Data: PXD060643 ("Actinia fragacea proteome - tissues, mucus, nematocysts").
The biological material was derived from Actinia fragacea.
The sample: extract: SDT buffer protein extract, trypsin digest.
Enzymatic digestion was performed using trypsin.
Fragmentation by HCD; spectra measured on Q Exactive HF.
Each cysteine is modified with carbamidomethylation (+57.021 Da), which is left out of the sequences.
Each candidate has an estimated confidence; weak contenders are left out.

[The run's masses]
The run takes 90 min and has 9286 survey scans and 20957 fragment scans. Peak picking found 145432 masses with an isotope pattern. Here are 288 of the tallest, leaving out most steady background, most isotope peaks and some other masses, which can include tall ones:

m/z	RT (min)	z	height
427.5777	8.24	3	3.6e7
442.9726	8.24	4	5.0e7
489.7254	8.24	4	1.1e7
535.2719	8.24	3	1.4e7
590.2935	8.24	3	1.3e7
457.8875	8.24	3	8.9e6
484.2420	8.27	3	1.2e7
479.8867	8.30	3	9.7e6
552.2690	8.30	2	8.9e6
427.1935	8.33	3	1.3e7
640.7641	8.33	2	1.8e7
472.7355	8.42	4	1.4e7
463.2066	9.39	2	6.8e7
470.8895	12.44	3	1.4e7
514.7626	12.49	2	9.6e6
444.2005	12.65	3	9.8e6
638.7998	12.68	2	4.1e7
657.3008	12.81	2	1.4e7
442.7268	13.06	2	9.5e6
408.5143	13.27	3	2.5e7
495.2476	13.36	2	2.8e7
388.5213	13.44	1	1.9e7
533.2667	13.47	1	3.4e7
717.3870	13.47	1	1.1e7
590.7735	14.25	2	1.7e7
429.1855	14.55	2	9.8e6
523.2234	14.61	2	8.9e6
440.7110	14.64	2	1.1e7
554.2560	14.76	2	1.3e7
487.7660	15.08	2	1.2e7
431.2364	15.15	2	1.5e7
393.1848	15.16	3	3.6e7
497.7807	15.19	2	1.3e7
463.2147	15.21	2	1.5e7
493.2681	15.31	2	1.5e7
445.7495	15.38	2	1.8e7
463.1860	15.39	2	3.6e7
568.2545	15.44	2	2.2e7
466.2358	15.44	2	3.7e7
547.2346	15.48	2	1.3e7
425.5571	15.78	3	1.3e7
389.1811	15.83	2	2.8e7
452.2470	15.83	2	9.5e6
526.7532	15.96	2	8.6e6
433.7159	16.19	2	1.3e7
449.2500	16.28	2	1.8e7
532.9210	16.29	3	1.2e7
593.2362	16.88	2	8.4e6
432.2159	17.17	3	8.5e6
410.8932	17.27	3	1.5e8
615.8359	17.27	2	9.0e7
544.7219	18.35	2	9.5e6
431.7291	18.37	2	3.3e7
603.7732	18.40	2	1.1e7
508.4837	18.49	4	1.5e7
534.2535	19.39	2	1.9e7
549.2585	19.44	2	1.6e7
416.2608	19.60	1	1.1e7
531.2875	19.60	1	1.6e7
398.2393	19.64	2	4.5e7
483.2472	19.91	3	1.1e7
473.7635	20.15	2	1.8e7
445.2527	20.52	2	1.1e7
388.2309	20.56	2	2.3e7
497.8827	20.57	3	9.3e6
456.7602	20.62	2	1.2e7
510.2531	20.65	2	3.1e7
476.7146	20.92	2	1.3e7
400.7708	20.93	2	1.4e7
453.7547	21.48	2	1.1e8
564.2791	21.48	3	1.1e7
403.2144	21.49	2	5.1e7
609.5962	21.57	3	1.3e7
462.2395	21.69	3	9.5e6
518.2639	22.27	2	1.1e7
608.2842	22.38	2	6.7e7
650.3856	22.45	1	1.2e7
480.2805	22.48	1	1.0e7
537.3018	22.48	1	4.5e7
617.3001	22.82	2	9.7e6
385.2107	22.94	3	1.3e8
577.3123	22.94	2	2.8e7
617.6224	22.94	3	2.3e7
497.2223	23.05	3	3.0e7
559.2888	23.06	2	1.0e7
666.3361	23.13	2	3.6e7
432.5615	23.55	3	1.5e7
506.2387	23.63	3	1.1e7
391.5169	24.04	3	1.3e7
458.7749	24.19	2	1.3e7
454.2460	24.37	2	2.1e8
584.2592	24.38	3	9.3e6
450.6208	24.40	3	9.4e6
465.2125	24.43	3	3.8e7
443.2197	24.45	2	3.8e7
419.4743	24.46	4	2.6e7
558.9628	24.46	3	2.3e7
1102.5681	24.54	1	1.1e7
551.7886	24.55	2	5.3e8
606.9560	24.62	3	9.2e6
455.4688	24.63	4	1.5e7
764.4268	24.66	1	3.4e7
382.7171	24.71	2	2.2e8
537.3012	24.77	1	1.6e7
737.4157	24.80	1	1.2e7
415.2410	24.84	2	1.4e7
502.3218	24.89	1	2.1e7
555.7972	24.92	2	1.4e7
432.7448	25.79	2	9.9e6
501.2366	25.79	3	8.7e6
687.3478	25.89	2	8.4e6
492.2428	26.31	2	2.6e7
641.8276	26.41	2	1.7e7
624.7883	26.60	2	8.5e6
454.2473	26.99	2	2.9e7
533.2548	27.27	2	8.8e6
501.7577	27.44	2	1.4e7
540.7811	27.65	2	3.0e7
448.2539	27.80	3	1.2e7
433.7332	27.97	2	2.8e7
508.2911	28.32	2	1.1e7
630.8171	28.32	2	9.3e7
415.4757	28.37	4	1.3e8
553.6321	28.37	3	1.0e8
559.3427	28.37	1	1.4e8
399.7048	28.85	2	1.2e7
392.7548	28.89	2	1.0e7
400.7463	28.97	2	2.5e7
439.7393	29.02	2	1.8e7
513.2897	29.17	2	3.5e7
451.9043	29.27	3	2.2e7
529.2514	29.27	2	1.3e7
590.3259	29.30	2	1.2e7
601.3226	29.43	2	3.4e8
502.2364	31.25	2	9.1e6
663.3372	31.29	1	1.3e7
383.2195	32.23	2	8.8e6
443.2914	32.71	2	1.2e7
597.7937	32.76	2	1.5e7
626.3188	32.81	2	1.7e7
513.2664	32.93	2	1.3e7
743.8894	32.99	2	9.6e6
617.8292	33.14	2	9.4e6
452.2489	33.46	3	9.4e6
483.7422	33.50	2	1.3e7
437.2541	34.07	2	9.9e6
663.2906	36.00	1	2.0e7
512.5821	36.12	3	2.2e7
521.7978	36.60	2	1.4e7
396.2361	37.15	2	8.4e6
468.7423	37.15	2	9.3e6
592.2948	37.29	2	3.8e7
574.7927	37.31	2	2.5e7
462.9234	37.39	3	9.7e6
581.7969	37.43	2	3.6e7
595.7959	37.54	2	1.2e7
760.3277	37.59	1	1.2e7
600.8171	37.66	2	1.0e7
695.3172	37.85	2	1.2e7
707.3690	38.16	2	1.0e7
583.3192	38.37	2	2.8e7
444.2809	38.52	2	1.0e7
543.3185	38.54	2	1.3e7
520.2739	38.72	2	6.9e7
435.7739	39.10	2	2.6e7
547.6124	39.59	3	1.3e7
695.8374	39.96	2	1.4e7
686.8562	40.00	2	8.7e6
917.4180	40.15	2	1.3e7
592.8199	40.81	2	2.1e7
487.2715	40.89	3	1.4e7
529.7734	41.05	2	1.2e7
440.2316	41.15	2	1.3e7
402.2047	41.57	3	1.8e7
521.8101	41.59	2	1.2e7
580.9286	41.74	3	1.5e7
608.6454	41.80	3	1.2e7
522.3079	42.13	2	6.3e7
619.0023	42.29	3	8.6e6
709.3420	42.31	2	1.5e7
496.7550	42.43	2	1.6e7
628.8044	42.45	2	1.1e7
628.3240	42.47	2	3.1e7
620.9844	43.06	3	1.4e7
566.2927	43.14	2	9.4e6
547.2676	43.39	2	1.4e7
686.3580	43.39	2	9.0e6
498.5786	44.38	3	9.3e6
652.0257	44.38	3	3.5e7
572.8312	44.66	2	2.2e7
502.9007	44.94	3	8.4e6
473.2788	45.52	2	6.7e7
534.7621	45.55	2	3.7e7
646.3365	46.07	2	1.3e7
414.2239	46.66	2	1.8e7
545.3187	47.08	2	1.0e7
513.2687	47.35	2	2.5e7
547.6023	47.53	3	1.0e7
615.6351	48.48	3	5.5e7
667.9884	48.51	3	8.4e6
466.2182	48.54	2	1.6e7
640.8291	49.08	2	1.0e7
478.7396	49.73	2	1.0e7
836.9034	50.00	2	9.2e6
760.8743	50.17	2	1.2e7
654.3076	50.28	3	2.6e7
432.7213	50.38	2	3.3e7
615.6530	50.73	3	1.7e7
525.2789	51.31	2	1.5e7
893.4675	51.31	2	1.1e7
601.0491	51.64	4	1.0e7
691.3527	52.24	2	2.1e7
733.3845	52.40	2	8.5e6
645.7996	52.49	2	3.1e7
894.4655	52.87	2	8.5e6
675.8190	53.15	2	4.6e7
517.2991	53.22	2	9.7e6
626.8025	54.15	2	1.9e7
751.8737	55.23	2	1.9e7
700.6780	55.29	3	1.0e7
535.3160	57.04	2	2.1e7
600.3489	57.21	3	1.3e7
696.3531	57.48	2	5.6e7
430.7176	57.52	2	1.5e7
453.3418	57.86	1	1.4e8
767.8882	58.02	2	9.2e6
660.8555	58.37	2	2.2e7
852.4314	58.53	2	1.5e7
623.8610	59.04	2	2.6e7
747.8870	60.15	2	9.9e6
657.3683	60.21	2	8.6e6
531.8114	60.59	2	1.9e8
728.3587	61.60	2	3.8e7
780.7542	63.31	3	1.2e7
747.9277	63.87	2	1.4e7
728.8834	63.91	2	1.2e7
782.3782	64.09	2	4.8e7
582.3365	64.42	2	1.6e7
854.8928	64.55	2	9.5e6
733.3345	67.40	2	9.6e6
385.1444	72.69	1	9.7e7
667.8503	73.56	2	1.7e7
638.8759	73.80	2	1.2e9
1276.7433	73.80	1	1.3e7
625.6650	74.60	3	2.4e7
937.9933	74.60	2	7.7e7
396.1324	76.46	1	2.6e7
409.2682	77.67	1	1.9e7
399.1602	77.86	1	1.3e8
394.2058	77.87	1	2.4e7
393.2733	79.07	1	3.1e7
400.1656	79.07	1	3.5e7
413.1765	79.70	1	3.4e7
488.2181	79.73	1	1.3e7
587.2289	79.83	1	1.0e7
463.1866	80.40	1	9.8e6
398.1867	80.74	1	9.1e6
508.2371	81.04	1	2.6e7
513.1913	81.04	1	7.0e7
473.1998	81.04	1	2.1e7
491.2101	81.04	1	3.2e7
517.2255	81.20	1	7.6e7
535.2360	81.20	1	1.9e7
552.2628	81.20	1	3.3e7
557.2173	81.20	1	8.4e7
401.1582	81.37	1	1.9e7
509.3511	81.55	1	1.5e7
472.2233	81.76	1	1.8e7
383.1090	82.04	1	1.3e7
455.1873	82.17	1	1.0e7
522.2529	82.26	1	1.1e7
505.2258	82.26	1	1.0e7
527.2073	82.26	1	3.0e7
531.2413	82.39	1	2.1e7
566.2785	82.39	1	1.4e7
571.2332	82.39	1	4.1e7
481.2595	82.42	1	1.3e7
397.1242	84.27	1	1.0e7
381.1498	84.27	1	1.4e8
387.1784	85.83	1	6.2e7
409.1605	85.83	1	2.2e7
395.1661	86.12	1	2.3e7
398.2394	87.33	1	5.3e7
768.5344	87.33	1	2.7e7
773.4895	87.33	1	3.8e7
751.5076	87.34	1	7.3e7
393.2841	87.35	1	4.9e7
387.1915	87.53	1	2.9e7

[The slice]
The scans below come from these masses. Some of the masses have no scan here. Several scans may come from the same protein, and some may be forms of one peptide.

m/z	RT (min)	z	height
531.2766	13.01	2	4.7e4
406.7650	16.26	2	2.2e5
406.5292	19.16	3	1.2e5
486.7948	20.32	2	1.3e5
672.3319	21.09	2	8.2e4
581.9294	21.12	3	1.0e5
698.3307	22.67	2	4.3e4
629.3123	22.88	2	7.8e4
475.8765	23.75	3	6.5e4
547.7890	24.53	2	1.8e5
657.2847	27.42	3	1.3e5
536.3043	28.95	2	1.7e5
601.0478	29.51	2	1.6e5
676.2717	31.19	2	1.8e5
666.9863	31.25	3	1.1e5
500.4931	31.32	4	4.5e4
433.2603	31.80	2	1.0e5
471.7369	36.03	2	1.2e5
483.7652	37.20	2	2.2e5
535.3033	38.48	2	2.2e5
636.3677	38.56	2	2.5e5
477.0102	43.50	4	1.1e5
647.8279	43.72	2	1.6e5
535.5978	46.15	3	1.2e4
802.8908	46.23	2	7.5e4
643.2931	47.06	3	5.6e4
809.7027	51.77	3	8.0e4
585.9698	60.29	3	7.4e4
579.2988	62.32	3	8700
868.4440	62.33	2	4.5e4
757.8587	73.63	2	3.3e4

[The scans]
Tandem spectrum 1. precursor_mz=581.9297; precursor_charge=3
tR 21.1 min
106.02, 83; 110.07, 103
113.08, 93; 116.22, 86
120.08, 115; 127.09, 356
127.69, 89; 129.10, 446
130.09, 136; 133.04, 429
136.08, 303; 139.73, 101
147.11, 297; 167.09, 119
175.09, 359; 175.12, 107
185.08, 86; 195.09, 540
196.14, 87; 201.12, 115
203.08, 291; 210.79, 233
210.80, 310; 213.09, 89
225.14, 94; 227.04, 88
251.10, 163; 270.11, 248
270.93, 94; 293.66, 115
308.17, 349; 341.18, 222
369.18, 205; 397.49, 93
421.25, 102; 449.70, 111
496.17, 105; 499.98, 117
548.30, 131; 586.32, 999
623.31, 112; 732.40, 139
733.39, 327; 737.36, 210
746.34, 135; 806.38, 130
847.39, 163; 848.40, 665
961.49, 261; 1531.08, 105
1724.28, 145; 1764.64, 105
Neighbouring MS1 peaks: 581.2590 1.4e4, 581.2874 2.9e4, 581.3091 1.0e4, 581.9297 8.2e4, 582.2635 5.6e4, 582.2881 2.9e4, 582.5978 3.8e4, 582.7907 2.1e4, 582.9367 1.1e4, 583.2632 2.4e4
ID: GHIISDGGCTCPGDVAK
Posterior probability: 99%
Protein: GMP reductase (LOC116304002, A0A6P8ITJ0, Actinia tenebrosa)
Peak identities: immonium H (110.07); y1-H2O+ (129.10); y1-NH3+ (130.09); immonium C(cam) (133.04); y1+ (147.11); a2+ (167.09); b2+ (195.09); y2-NH3+ (201.12); internal-PGD (270.11); y6++ (293.66); b3+ (308.17); b8++ (369.18); b4+ (421.25); y6+ (586.32); b6+ (623.31); b8+ (737.36); y7+ (746.34); y8+ (847.39)

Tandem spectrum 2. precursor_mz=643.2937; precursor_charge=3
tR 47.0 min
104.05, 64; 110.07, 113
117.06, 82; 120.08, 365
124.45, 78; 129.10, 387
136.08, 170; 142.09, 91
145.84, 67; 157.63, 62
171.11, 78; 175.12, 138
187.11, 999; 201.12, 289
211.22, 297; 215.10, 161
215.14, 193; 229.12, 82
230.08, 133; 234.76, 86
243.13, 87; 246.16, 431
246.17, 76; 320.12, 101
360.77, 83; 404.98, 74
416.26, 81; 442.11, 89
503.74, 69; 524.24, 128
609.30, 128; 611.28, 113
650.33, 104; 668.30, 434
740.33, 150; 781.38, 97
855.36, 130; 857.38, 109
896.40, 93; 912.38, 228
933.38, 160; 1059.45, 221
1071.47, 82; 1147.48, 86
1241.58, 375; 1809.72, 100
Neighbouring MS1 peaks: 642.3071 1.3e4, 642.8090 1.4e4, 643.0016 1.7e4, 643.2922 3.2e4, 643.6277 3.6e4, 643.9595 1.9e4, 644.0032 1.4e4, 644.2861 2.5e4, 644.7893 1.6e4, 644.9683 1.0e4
ID: DVNDDKPTFDLGSYDAR
Posterior probability: 99%
Protein: Protocadherin-like protein (LOC116305706, A0A6P8J133, Actinia tenebrosa)
Peak identities: immonium F (120.08); immonium Y (136.08); internal-LG (171.11); y1+ (175.12); a2+ (187.11); internal-DL-CO (201.12); b2+ (215.10); internal-DL (229.12); internal-ND (230.08); y2+ (246.16); y4+ (524.24); y5+ (611.28); y6+ (668.30); y7+ (781.38); y15++ (857.38); y8+ (896.40); b10+ (1147.48); y11+ (1241.58)

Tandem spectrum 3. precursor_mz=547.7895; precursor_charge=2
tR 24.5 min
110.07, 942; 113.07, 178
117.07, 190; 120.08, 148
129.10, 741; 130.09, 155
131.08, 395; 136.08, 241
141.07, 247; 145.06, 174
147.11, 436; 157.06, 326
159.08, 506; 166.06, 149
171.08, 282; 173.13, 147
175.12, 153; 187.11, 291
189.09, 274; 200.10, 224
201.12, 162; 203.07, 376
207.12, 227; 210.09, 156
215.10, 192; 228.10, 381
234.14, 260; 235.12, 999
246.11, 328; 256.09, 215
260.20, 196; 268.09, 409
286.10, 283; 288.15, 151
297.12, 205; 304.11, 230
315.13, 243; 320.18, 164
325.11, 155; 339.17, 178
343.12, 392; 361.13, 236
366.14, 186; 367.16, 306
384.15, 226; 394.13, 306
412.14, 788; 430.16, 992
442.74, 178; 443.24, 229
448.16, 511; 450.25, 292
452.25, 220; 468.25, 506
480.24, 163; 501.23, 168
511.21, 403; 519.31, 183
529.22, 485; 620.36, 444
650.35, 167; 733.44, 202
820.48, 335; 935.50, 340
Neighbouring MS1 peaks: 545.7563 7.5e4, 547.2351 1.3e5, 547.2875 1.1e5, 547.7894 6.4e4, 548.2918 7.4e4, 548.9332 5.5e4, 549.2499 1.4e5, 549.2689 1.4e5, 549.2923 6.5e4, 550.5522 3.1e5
ID: ASDSLTTSALK via the M+1 peak
Posterior probability: 99%
Protein: Protocadherin-like protein (LOC116305706, A0A6P8J133, Actinia tenebrosa)
Peak identities: y1-H2O+ (129.10); y1-NH3+ (130.09); a2+ (131.08); b2-H2O+ (141.07); y1+ (147.11); b2+ (159.08); a3+ (246.11); b3-H2O+ (256.09); y2+ (260.20); b4-H2O+ (343.12); b4+ (361.13); y9++ (468.25); y5+ (519.31); y6+ (620.36); y7+ (733.44); y8+ (820.48); y9+ (935.50)

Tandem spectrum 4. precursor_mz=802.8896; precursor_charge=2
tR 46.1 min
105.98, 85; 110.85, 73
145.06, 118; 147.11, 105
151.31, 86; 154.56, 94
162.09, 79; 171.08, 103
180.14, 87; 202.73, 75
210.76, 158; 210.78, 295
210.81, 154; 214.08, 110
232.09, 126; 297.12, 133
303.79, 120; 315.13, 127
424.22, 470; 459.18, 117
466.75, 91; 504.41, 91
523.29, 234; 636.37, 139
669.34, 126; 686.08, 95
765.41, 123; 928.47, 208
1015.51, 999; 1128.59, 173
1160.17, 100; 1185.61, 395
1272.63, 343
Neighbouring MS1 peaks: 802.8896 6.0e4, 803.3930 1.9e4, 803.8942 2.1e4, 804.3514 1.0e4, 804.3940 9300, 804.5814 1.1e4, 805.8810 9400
ID: SGSTSGISYELVGGYK
Posterior probability: 99%
Protein: Protocadherin-like protein (LOC116305706, A0A6P8J133, Actinia tenebrosa)
Peak identities: b2+ (145.06); y1+ (147.11); b3-H2O+ (214.08); b3+ (232.09); b4-H2O+ (315.13); y4+ (424.22); b6-H2O+ (459.18); y5+ (523.29); y6+ (636.37); y7+ (765.41); y8+ (928.47); y9+ (1015.51); y10+ (1128.59); y11+ (1185.61); y12+ (1272.63)

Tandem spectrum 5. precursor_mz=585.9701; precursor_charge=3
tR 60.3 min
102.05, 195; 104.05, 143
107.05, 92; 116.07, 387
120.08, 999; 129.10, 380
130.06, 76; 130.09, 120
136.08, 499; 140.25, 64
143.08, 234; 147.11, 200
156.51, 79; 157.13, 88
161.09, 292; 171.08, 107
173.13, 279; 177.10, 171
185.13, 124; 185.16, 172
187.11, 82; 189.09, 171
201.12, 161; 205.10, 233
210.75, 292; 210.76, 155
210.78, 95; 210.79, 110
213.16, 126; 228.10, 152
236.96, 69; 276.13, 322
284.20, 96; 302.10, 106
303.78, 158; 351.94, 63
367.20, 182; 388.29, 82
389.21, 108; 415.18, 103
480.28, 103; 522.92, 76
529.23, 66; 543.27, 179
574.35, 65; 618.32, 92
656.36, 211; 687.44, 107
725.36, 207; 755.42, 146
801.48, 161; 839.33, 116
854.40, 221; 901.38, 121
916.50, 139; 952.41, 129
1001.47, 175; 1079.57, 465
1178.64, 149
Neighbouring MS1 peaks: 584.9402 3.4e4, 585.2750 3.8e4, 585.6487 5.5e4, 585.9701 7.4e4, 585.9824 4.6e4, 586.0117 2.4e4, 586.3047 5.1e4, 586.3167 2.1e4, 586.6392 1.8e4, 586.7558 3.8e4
ID: IKDGELVFENMLGYK
Posterior probability: 99%
Protein: 45 kDa calcium-binding protein (LOC116293899, A0A6P8HX42, Actinia tenebrosa)
Peak identities: immonium E (102.05); immonium M (104.05); immonium F (120.08); y1-H2O+ (129.10); y1-NH3+ (130.09); immonium Y (136.08); y1+ (147.11); internal-DGE (302.10); y3+ (367.20); internal-DGEL (415.18); y4+ (480.28); b5+ (543.27); b6+ (656.36); y6+ (725.36); b7+ (755.42); y7+ (854.40); y8+ (1001.47)

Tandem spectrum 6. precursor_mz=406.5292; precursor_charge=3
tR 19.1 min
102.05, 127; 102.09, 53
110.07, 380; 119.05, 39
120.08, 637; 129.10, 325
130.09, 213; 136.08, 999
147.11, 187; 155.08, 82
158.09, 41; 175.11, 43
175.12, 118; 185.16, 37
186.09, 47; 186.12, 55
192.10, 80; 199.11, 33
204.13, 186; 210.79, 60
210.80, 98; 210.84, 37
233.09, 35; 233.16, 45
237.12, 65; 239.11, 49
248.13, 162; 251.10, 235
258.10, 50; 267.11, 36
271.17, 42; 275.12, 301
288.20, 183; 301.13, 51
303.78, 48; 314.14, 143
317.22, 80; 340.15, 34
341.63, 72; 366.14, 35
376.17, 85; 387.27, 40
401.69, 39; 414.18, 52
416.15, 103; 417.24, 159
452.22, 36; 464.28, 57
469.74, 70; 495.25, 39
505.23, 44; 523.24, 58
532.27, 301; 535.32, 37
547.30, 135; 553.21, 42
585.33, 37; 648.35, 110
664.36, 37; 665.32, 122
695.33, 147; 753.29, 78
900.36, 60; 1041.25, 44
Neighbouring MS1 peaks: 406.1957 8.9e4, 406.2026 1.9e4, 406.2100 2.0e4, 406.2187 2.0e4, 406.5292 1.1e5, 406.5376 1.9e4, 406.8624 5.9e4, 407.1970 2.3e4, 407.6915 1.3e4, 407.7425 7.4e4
ID: DYHHEAFLGK via the M+1 peak
Posterior probability: 99%
Protein: 45 kDa calcium-binding protein (LOC116293899, A0A6P8HX42, Actinia tenebrosa)
Peak identities: immonium E (102.05); immonium H (110.07); immonium F (120.08); y1-H2O+ (129.10); y1-NH3+ (130.09); immonium Y (136.08); y1+ (147.11); y2-H2O+ (186.12); y2+ (204.13); internal-HE-CO (239.11); a2+ (251.10); internal-HE (267.11); internal-HH (275.12); internal-YH (301.13); y3+ (317.22); b5++ (341.63); b3+ (416.15); y4+ (464.28); y8++ (469.74); y5+ (535.32); b4+ (553.21); y6+ (664.36); b6+ (753.29); b7+ (900.36)

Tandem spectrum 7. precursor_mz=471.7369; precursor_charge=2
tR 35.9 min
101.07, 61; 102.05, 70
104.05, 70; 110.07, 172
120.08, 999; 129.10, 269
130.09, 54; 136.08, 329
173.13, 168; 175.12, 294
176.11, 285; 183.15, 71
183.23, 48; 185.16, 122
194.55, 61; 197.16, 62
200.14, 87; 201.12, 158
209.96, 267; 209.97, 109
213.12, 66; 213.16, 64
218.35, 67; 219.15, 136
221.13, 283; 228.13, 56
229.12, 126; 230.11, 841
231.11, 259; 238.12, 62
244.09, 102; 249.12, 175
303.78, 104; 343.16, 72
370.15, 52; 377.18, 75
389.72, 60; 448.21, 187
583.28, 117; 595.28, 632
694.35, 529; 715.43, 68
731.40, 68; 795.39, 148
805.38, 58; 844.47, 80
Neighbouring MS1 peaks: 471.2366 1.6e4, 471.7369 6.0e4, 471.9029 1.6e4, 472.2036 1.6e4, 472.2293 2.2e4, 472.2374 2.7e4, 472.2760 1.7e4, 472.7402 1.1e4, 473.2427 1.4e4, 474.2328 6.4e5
ID: FTVFASDR
Posterior probability: 99%
Protein: Protocadherin-like protein (LOC116305706, A0A6P8J133, Actinia tenebrosa)
Peak identities: immonium F (120.08); internal-TV-CO (173.13); y1+ (175.12); internal-TV (201.12); a2+ (221.13); b2-H2O+ (231.11); b2+ (249.12); y3+ (377.18); y4+ (448.21); y5+ (595.28); y6+ (694.35); y7+ (795.39)

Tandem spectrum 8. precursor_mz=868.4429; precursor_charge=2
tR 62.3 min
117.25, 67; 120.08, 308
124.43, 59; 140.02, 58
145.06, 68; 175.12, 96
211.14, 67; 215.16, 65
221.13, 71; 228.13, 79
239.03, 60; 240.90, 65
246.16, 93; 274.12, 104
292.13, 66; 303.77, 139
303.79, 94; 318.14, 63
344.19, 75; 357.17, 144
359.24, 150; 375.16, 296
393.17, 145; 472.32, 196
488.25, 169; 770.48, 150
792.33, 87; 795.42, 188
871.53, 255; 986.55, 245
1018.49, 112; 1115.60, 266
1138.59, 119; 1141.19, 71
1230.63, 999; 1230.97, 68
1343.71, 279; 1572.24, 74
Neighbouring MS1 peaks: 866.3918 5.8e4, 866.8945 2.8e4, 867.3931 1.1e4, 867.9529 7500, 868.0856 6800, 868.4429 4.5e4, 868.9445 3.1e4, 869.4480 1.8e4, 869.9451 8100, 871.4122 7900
ID: GSFTIDEDTGQILLAR
Posterior probability: 99%
Protein: Protocadherin-like protein (LOC116305706, A0A6P8J133, Actinia tenebrosa)
Peak identities: immonium F (120.08); b2+ (145.06); y1+ (175.12); y2+ (246.16); b3-H2O+ (274.12); b3+ (292.13); y3+ (359.24); b4-H2O+ (375.16); b4+ (393.17); y4+ (472.32); b5-H2O+ (488.25); y7+ (770.48); y8+ (871.53); y9+ (986.55); y10+ (1115.60); y11+ (1230.63); y12+ (1343.71)

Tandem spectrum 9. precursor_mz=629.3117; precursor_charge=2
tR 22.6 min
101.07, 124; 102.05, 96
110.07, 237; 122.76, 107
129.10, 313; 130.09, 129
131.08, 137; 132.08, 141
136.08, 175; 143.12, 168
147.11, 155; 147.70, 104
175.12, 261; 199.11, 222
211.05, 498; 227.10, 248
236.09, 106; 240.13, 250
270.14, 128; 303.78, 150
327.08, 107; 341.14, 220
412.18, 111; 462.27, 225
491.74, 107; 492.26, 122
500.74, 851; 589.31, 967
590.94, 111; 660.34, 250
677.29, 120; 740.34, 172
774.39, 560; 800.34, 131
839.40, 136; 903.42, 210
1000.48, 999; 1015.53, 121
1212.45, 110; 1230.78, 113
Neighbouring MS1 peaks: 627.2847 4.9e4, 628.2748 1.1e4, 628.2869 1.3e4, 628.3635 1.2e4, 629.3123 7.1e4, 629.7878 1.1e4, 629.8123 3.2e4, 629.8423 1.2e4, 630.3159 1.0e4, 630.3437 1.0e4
ID: GTVPENAPPGYR
Posterior probability: 98%
Protein: Protocadherin-like protein (LOC116305706, A0A6P8J133, Actinia tenebrosa)
Peak identities: immonium E (102.05); a2+ (131.08); immonium Y (136.08); y1+ (175.12); internal-PE-CO (199.11); internal-PE (227.10); b3-H2O+ (240.13); internal-PEN (341.14); internal-PENA (412.18); y9-H2O++ (491.74); y4+ (492.26); y9++ (500.74); y5+ (589.31); y6+ (660.34); y7+ (774.39); y9+ (1000.48)

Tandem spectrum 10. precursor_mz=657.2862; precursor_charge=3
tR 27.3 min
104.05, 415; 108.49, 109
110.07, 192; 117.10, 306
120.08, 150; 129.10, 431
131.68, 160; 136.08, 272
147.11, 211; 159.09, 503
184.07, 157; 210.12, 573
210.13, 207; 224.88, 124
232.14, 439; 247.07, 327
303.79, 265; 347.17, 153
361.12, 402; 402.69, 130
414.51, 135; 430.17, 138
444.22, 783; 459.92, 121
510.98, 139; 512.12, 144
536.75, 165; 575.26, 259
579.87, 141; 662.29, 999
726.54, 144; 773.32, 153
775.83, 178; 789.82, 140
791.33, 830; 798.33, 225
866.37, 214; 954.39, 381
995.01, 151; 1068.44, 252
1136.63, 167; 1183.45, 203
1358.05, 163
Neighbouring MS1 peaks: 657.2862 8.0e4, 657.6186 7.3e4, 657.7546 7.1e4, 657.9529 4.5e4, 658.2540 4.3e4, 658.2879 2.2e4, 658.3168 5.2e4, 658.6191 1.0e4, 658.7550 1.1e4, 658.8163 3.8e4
ID: unidentified

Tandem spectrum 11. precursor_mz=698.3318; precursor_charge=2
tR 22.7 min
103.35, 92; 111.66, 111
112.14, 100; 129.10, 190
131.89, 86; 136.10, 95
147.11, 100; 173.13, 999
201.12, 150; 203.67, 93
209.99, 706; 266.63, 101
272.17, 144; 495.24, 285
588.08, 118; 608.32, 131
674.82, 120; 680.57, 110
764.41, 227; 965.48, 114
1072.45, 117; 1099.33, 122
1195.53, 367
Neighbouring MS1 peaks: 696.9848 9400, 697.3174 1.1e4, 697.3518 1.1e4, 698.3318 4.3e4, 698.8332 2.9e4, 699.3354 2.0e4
ID: SIDDNSGVISSSSK
Posterior probability: 90%
Protein: Protocadherin-like protein (LOC116305706, A0A6P8J133, Actinia tenebrosa)
Peak identities: y1-H2O+ (129.10); y1+ (147.11); a2+ (173.13); b2+ (201.12); y5+ (495.24); y6+ (608.32); y8+ (764.41); y10+ (965.48); y12+ (1195.53)

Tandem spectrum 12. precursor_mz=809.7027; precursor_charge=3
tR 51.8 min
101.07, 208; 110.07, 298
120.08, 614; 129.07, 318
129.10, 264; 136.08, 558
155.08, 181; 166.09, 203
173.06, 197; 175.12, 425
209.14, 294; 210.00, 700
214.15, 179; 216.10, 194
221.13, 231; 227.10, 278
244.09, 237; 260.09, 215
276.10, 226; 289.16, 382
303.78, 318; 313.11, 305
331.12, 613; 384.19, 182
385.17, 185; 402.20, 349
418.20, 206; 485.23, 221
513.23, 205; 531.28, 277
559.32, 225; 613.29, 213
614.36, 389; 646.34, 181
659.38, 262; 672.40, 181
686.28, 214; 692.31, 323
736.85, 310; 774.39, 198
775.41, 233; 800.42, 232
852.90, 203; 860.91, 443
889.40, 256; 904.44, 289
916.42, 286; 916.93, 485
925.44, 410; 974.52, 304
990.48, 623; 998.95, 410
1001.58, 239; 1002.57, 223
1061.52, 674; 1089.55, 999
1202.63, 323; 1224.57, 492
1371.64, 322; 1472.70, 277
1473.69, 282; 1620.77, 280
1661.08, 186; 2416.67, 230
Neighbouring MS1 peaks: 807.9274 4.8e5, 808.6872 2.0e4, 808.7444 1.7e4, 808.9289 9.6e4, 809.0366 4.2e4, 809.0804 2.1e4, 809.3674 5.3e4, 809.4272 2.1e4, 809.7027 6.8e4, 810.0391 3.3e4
ID: unassigned

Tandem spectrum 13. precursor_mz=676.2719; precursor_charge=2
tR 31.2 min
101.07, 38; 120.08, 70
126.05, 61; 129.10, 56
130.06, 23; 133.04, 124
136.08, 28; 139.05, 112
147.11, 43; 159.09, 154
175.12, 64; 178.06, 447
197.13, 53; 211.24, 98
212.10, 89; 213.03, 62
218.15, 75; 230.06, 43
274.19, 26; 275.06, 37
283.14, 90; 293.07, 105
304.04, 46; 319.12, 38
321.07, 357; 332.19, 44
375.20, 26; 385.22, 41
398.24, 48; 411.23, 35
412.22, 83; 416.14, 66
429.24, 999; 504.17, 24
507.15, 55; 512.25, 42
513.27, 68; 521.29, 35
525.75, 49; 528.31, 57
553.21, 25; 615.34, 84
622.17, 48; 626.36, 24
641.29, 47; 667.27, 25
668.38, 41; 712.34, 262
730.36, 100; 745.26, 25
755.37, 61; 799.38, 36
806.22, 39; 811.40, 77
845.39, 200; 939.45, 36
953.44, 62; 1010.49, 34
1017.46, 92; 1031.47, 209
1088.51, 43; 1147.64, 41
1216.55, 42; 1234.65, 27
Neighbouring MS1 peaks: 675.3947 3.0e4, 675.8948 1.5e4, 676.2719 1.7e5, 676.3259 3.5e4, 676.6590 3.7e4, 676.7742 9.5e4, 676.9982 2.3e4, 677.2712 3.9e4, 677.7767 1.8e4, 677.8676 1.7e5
ID: CCWDDSVPNAK
Posterior probability: 99%
Protein: Trefoil factor 2-like (LOC116305200, A0A6P8IY78, Actinia tenebrosa)
Peak identities: y1-H2O+ (129.10); a1+ (133.04); y1+ (147.11); immonium W (159.09); internal-VP (197.13); internal-PN (212.10); y2+ (218.15); internal-PNA (283.14); a2+ (293.07); b2+ (321.07); y3+ (332.19); y4-H2O+ (411.23); y4-NH3+ (412.22); y4+ (429.24); b3+ (507.15); y5+ (528.31); y6+ (615.34); b4+ (622.17); p-H2O++ (667.27); y7+ (730.36); b6-H2O+ (806.22); y8+ (845.39); y9+ (1031.47)

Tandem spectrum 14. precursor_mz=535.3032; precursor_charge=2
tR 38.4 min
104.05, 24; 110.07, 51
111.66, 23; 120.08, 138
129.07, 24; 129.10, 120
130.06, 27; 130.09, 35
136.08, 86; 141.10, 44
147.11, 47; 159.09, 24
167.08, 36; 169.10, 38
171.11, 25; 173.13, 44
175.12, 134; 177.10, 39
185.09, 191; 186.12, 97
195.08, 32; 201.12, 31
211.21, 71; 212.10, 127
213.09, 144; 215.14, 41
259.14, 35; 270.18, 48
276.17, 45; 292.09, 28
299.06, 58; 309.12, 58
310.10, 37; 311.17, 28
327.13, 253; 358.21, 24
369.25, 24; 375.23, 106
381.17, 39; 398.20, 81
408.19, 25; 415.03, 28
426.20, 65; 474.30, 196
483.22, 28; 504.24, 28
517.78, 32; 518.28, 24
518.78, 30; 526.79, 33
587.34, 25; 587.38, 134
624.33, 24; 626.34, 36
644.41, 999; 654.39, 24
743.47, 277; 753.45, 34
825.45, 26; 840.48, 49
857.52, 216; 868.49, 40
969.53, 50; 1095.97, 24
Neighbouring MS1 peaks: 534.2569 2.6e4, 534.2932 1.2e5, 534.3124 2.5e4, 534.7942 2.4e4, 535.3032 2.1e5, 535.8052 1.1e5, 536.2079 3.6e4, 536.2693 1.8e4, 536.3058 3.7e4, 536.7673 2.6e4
ID: DPNVGLVVTR
Posterior probability: 99%
Protein: Protocadherin-like protein (LOC116305706, A0A6P8J133, Actinia tenebrosa)
Peak identities: internal-GL (171.11); internal-VT-CO (173.13); y1+ (175.12); a2+ (185.09); b2-H2O+ (195.08); internal-VT (201.12); internal-PN (212.10); b2+ (213.09); y2-NH3+ (259.14); internal-VGL (270.18); y2+ (276.17); b3-H2O+ (309.12); b3-NH3+ (310.10); internal-PNV (311.17); b3+ (327.13); y3-NH3+ (358.21); internal-VGLV (369.25); y3+ (375.23); a4+ (398.20); b4-H2O+ (408.19); b4+ (426.20); y4+ (474.30); b5+ (483.22); p-NH3++ (526.79); y5+ (587.38); y6+ (644.41); y7+ (743.47); y8-NH3+ (840.48); y8+ (857.52)

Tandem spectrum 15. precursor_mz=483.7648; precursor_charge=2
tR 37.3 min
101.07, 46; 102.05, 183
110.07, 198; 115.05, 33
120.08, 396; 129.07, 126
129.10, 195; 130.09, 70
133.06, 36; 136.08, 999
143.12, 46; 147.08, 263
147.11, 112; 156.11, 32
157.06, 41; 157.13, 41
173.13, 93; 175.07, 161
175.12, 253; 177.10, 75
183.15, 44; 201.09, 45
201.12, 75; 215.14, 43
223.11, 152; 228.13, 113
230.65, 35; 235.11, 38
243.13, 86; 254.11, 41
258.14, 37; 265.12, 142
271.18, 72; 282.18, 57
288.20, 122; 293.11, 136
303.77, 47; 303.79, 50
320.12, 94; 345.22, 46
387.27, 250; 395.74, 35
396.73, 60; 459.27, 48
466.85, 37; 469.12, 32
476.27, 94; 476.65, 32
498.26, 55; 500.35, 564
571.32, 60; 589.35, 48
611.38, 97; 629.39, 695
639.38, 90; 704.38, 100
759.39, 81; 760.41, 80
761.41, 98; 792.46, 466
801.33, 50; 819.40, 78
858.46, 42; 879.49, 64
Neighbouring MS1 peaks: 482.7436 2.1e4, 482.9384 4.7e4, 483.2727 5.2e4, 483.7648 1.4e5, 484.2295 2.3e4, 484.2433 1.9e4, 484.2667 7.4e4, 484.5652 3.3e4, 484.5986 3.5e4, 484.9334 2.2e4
ID: SSYELVIR
Posterior probability: 99%
Protein: Protocadherin-like protein (LOC116305706, A0A6P8J133, Actinia tenebrosa)
Peak identities: immonium E (102.05); immonium Y (136.08); a2+ (147.08); b2-H2O+ (157.06); b2+ (175.07); y1+ (175.12); internal-EL-CO (215.14); internal-EL (243.13); internal-YE-CO (265.12); y2-NH3+ (271.18); y2+ (288.20); internal-YE (293.11); b3-H2O+ (320.12); y3+ (387.27); y6++ (396.73); y4+ (500.35); y5-H2O+ (611.38); y5+ (629.39); y6+ (792.46); y7+ (879.49)

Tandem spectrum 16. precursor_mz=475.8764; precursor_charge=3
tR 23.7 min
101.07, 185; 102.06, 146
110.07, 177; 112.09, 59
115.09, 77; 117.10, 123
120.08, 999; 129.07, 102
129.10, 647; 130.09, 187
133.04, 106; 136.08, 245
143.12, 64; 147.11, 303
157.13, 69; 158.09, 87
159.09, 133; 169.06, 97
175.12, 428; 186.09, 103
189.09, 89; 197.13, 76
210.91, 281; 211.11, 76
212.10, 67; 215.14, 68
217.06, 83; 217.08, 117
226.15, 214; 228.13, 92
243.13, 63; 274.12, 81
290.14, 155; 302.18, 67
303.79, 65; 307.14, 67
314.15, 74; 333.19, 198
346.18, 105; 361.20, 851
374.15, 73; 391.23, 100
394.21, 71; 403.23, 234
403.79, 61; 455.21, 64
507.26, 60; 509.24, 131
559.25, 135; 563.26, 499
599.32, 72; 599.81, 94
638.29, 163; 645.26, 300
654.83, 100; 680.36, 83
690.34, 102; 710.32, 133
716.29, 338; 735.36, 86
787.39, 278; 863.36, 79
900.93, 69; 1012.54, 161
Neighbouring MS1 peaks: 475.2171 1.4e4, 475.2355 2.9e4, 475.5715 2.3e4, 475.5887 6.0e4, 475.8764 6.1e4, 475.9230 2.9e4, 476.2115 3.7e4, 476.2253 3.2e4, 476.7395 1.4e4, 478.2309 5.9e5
ID: SGNRDDAFCIDR
Posterior probability: 99%
Protein: Protocadherin-like protein (LOC116305706, A0A6P8J133, Actinia tenebrosa)
Peak identities: immonium R-NH3 (112.09); immonium F (120.08); immonium C(cam) (133.04); y1-NH3+ (158.09); y1+ (175.12); y2+ (290.14); y3+ (403.23); y4+ (563.26); b6+ (645.26); y5+ (710.32); b7+ (716.29); b8+ (863.36)

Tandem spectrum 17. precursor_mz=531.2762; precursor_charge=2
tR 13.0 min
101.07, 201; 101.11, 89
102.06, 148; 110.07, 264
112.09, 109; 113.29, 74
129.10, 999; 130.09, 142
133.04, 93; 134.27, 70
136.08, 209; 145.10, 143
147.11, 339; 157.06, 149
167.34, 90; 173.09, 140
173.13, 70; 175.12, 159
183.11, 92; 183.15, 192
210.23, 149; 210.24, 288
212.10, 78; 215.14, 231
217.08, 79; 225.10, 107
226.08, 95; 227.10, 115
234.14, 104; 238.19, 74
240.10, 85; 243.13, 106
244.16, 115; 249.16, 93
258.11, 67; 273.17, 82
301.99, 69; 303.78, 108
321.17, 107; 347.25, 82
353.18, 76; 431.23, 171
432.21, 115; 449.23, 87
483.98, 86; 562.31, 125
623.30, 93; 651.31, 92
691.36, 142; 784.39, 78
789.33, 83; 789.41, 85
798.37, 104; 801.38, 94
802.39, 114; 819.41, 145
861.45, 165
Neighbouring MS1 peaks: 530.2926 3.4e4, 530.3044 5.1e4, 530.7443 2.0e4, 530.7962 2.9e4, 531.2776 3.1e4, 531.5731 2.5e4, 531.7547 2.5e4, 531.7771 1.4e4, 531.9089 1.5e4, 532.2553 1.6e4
ID: LEQEIQSSK
Posterior probability: 99%
Protein: Epidermal growth factor receptor substrate 15-like 1 isoform X1 (LOC116308367, A0A6P8J4M2, Actinia tenebrosa)
Peak identities: immonium Q (101.07); immonium K (101.11); immonium E (102.06); y1-H2O+ (129.10); y1-NH3+ (130.09); y1+ (147.11); a2+ (215.14); y2+ (234.14); b2+ (243.13); y3+ (321.17); b3-H2O+ (353.18); y4-H2O+ (431.23); y4-NH3+ (432.21); y4+ (449.23); y5+ (562.31); y6+ (691.36); y7-NH3+ (802.39); y7+ (819.41)

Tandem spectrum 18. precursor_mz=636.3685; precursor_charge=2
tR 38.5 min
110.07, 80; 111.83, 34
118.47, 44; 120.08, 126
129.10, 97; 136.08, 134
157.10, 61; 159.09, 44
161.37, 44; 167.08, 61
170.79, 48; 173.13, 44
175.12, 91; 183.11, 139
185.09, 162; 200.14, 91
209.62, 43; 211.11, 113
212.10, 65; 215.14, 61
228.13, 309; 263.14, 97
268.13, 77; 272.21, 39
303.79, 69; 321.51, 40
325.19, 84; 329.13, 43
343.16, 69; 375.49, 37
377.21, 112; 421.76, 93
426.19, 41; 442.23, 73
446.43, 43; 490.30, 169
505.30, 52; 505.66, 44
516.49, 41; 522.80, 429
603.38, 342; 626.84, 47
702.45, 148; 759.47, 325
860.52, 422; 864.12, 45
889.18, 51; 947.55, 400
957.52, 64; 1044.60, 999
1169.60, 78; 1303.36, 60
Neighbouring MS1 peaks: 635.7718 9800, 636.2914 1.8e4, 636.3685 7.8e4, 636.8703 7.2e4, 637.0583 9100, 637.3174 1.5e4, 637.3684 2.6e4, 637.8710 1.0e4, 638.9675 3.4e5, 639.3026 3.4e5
ID: INPSTGVILTTR
Posterior probability: 99%
Protein: Protocadherin-like protein (LOC116305706, A0A6P8J133, Actinia tenebrosa)
Peak identities: internal-GV-CO (129.10); internal-GV (157.10); internal-PS-H2O (167.08); y1+ (175.12); internal-PS (185.09); a2+ (200.14); b2-NH3+ (211.11); internal-NP (212.10); internal-LT (215.14); b2+ (228.13); b3+ (325.19); internal-PSTG (343.16); y3+ (377.21); y8-H2O++ (421.76); internal-PSTGV (442.23); y4+ (490.30); y10++ (522.80); y5+ (603.38); y6+ (702.45); y7+ (759.47); y8+ (860.52); y9+ (947.55); y10+ (1044.60)

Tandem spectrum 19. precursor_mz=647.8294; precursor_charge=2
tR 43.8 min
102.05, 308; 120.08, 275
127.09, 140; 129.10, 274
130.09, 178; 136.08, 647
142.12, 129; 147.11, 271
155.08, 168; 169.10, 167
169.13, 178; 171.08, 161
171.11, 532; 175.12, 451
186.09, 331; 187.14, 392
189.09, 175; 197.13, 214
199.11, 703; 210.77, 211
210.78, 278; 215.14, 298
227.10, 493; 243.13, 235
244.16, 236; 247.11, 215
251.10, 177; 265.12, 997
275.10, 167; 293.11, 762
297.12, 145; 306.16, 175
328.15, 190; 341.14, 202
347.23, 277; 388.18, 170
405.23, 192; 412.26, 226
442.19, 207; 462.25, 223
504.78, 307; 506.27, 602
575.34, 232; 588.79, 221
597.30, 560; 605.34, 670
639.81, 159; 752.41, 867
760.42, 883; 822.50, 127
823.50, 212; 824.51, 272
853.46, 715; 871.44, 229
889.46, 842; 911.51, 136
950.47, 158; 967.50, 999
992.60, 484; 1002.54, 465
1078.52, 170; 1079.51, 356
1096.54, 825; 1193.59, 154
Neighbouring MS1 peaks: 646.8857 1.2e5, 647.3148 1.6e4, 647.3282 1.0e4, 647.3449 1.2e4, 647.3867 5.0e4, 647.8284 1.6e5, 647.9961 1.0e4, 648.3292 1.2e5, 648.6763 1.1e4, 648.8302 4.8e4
ID: TPENTFVTVMR
Posterior probability: 90%
Protein: Protocadherin-like protein (LOC116305706, A0A6P8J133, Actinia tenebrosa)
Peak identities: immonium E (102.05); immonium F (120.08); a2+ (171.11); y1+ (175.12); b2+ (199.11); internal-PE (227.10); y2+ (306.16); b3+ (328.15); internal-PEN (341.14); y3+ (405.23); b4+ (442.19); y4+ (506.27); y10-NH3++ (588.79); y10++ (597.30); y5+ (605.34); y6+ (752.41); y7+ (853.46); y8-NH3+ (950.47); y8+ (967.50); y9-H2O+ (1078.52); y9-NH3+ (1079.51); y9+ (1096.54); y10+ (1193.59)

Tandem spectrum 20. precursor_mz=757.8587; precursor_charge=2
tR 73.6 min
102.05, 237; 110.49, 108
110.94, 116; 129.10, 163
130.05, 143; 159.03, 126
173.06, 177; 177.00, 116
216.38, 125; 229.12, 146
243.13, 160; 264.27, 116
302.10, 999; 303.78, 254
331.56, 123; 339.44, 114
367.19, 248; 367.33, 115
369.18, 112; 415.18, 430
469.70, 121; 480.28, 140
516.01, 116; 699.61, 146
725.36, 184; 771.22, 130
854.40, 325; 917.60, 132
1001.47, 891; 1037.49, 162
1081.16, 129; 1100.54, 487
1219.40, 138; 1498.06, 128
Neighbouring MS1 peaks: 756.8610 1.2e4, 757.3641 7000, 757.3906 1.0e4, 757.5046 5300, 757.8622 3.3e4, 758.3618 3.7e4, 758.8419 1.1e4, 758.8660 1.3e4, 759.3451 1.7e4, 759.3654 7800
Compared with scan 5, the neutral mass is about 241.19 Da lighter. Recurring here: scan 5's y3+, y4+, y6+, y7+ and y8+. Moved by the same mass: scan 5's b5+ to 302.10 (b3+ here), b6+ to 415.18 (b4+ here).
ID: DGELVFENMLGYK
Posterior probability: 99%
Protein: 45 kDa calcium-binding protein (LOC116293899, A0A6P8HX42, Actinia tenebrosa)
Peak identities: immonium E (102.05); y1-H2O+ (129.10); b2+ (173.06); internal-EL (243.13); b3+ (302.10); y3+ (367.19); b4+ (415.18); y4+ (480.28); y6+ (725.36); y7+ (854.40); y8+ (1001.47); y9+ (1100.54)

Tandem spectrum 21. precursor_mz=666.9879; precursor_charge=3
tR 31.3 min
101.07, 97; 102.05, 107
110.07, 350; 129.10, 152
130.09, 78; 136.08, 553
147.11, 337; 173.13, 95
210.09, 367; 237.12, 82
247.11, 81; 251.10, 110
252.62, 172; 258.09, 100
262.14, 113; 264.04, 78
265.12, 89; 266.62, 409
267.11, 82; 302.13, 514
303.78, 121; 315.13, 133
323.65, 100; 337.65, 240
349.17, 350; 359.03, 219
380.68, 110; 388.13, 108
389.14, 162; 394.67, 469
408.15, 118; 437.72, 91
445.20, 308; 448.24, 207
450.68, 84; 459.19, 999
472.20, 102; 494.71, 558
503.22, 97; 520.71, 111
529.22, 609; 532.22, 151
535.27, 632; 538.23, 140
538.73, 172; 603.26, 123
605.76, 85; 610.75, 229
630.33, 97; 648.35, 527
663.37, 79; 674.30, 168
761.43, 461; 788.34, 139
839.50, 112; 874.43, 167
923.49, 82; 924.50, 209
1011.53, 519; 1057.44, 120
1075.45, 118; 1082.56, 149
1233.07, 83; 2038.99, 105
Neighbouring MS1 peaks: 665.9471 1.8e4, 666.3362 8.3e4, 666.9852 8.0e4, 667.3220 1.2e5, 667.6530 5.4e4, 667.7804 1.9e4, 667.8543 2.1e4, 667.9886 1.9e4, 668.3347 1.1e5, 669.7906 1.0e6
ID: HEQHAANEASYLISVSDK
Posterior probability: 99%
Protein: 45 kDa calcium-binding protein (LOC116293899, A0A6P8HX42, Actinia tenebrosa)
Peak identities: immonium Q (101.07); immonium E (102.05); immonium H (110.07); y1-H2O+ (129.10); y1-NH3+ (130.09); immonium Y (136.08); y1+ (147.11); internal-SY (251.10); y2+ (262.14); b4++ (266.62); b2+ (267.11); b5++ (302.13); internal-ANE (315.13); b6++ (337.65); y3+ (349.17); b7++ (394.67); y4+ (448.24); b8-NH3++ (450.68); b8++ (459.19); b9++ (494.71); b10-H2O++ (529.22); b4+ (532.22); y5+ (535.27); b10++ (538.23); b10++ M+1 (538.73); b5+ (603.26); b11-H2O++ (610.75); y6+ (648.35); b6+ (674.30); y7+ (761.43); b7+ (788.34); y8+ (924.50); y9+ (1011.53); b10-H2O+ (1057.44); b10+ (1075.45); y10+ (1082.56)

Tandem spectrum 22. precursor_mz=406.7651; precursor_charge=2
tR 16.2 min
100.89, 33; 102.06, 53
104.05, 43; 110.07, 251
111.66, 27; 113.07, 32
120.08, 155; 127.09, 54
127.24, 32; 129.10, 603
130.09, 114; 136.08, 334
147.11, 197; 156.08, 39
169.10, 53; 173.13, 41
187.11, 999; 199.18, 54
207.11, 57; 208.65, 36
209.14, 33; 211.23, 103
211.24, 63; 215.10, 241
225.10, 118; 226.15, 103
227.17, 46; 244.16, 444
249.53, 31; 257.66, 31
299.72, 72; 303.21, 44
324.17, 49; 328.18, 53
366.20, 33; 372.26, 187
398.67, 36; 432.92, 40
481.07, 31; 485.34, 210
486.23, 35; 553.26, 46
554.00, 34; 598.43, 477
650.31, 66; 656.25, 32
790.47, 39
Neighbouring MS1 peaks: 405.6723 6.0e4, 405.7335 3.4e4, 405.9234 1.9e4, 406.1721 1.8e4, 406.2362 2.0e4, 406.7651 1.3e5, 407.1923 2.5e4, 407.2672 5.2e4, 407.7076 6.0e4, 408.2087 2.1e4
ID: DVLIKPK
Posterior probability: 99%
Protein: GMP reductase (LOC116304002, A0A6P8ITJ0, Actinia tenebrosa)
Peak identities: y1-H2O+ (129.10); y1-NH3+ (130.09); y1+ (147.11); a2+ (187.11); internal-LI-CO (199.18); b2+ (215.10); y2-H2O+ (226.15); internal-LI (227.17); y2+ (244.16); y5++ (299.72); b3+ (328.18); y3+ (372.26); y4+ (485.34); y5+ (598.43)

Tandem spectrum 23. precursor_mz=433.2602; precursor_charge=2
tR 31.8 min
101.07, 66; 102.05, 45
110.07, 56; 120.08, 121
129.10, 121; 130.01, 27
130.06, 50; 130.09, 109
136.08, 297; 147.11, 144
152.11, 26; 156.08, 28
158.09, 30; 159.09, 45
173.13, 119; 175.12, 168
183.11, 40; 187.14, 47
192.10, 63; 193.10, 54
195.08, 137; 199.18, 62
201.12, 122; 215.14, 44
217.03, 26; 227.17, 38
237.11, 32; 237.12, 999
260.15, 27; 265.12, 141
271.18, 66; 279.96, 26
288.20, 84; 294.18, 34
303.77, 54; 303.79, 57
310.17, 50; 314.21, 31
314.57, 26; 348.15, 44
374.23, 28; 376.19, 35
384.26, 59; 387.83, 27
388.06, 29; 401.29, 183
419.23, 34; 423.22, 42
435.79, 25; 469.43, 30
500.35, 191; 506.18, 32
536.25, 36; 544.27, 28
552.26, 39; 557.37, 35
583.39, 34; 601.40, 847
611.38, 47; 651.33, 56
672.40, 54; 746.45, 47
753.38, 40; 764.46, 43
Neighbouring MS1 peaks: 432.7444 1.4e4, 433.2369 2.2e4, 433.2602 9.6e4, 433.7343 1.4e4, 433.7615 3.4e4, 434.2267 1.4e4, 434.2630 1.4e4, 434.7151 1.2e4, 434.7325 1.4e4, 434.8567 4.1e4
ID: TYTVIIR
Posterior probability: 99%
Protein: Protocadherin-like protein (LOC116305706, A0A6P8J133, Actinia tenebrosa)
Peak identities: immonium Y (136.08); y1-NH3+ (158.09); internal-TV-CO (173.13); y1+ (175.12); internal-TV-H2O (183.11); internal-II-CO (199.18); internal-TV (201.12); internal-II (227.17); a2+ (237.12); b2+ (265.12); y2-NH3+ (271.18); y2+ (288.20); internal-TVI (314.21); b3-H2O+ (348.15); y3-NH3+ (384.26); y3+ (401.29); y4+ (500.35); y5-H2O+ (583.39); y5+ (601.40); y6-H2O+ (746.45); y6+ (764.46)

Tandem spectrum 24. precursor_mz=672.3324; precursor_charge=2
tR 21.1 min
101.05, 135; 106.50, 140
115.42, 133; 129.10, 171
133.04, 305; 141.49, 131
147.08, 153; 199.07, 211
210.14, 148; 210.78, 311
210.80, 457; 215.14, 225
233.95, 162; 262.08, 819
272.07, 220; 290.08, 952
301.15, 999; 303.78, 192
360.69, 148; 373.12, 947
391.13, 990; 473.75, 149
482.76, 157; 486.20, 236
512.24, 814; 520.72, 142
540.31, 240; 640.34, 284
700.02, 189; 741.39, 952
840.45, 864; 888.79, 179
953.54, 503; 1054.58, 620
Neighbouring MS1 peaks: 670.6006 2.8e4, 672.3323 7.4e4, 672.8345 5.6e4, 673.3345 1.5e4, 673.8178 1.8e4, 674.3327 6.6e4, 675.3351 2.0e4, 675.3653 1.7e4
ID: CETIVTKPNPGQ
Posterior probability: 99%
Protein: Protocadherin-like protein (LOC116305706, A0A6P8J133, Actinia tenebrosa)
Peak identities: a1+ (133.04); y1+ (147.08); internal-TI (215.14); a2+ (262.08); b2-H2O+ (272.07); b2+ (290.08); y3+ (301.15); b3-H2O+ (373.12); b3+ (391.13); b4-H2O+ (486.20); y5+ (512.24); y6+ (640.34); y7+ (741.39); y8+ (840.45); y9+ (953.54); y10+ (1054.58)

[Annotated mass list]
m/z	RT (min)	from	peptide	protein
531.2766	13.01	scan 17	LEQEIQSSK	Epidermal growth factor receptor substrate 15-like 1 isoform X1 (A0A6P8J4M2)
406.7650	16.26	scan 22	DVLIKPK	GMP reductase (A0A6P8ITJ0)
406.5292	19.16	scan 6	DYHHEAFLGK via the M+1 peak	45 kDa calcium-binding protein (A0A6P8HX42)
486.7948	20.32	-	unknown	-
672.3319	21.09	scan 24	CETIVTKPNPGQ	Protocadherin-like protein (A0A6P8J133)
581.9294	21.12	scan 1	GHIISDGGCTCPGDVAK	GMP reductase (A0A6P8ITJ0)
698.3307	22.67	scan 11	SIDDNSGVISSSSK	Protocadherin-like protein (A0A6P8J133)
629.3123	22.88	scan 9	GTVPENAPPGYR	Protocadherin-like protein (A0A6P8J133)
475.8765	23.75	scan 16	SGNRDDAFCIDR	Protocadherin-like protein (A0A6P8J133)
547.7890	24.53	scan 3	ASDSLTTSALK via the M+1 peak	Protocadherin-like protein (A0A6P8J133)
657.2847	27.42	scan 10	unknown	-
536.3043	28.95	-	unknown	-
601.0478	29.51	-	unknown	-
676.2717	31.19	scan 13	CCWDDSVPNAK	Trefoil factor 2-like (A0A6P8IY78)
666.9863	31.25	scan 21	HEQHAANEASYLISVSDK	45 kDa calcium-binding protein (A0A6P8HX42)
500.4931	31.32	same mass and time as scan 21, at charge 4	HEQHAANEASYLISVSDK	45 kDa calcium-binding protein (A0A6P8HX42)
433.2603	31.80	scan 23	TYTVIIR	Protocadherin-like protein (A0A6P8J133)
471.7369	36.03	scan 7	FTVFASDR	Protocadherin-like protein (A0A6P8J133)
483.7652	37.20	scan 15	SSYELVIR	Protocadherin-like protein (A0A6P8J133)
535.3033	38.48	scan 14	DPNVGLVVTR	Protocadherin-like protein (A0A6P8J133)
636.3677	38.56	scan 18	INPSTGVILTTR	Protocadherin-like protein (A0A6P8J133)
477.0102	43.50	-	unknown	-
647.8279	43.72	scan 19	TPENTFVTVMR	Protocadherin-like protein (A0A6P8J133)
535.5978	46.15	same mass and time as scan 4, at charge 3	SGSTSGISYELVGGYK	Protocadherin-like protein (A0A6P8J133)
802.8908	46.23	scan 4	SGSTSGISYELVGGYK	Protocadherin-like protein (A0A6P8J133)
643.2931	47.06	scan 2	DVNDDKPTFDLGSYDAR	Protocadherin-like protein (A0A6P8J133)
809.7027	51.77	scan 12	unknown	-
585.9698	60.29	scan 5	IKDGELVFENMLGYK	45 kDa calcium-binding protein (A0A6P8HX42)
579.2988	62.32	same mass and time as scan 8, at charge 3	GSFTIDEDTGQILLAR	Protocadherin-like protein (A0A6P8J133)
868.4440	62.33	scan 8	GSFTIDEDTGQILLAR	Protocadherin-like protein (A0A6P8J133)
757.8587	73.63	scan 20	DGELVFENMLGYK	45 kDa calcium-binding protein (A0A6P8HX42)

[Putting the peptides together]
- Scans 1 and 22: 2 peptides of GMP reductase (LOC116304002, A0A6P8ITJ0, Actinia tenebrosa). These scans cover residues 14-20 and 216-232 of its 347 residues.
- Scans 2, 3, 4, 7, 8, 9, 11, 14, 15, 16, 18, 19, 23 and 24: 14 peptides of Protocadherin-like protein (LOC116305706, A0A6P8J133, Actinia tenebrosa). These scans cover residues 60-70, 579-589, 928-941, 1007-1022, 1050-1057, 1235-1246, 1561-1572, 2057-2072, 2288-2294, 2532-2548, 2831-2838, 2977-2988, 3133-3142 and 4222-4233 of its 4473 residues.
- Scans 5, 6, 20 and 21: 4 peptides of 45 kDa calcium-binding protein (LOC116293899, A0A6P8HX42, Actinia tenebrosa). These scans cover residues 78-87, 89-103 and 302-319 of its 353 residues.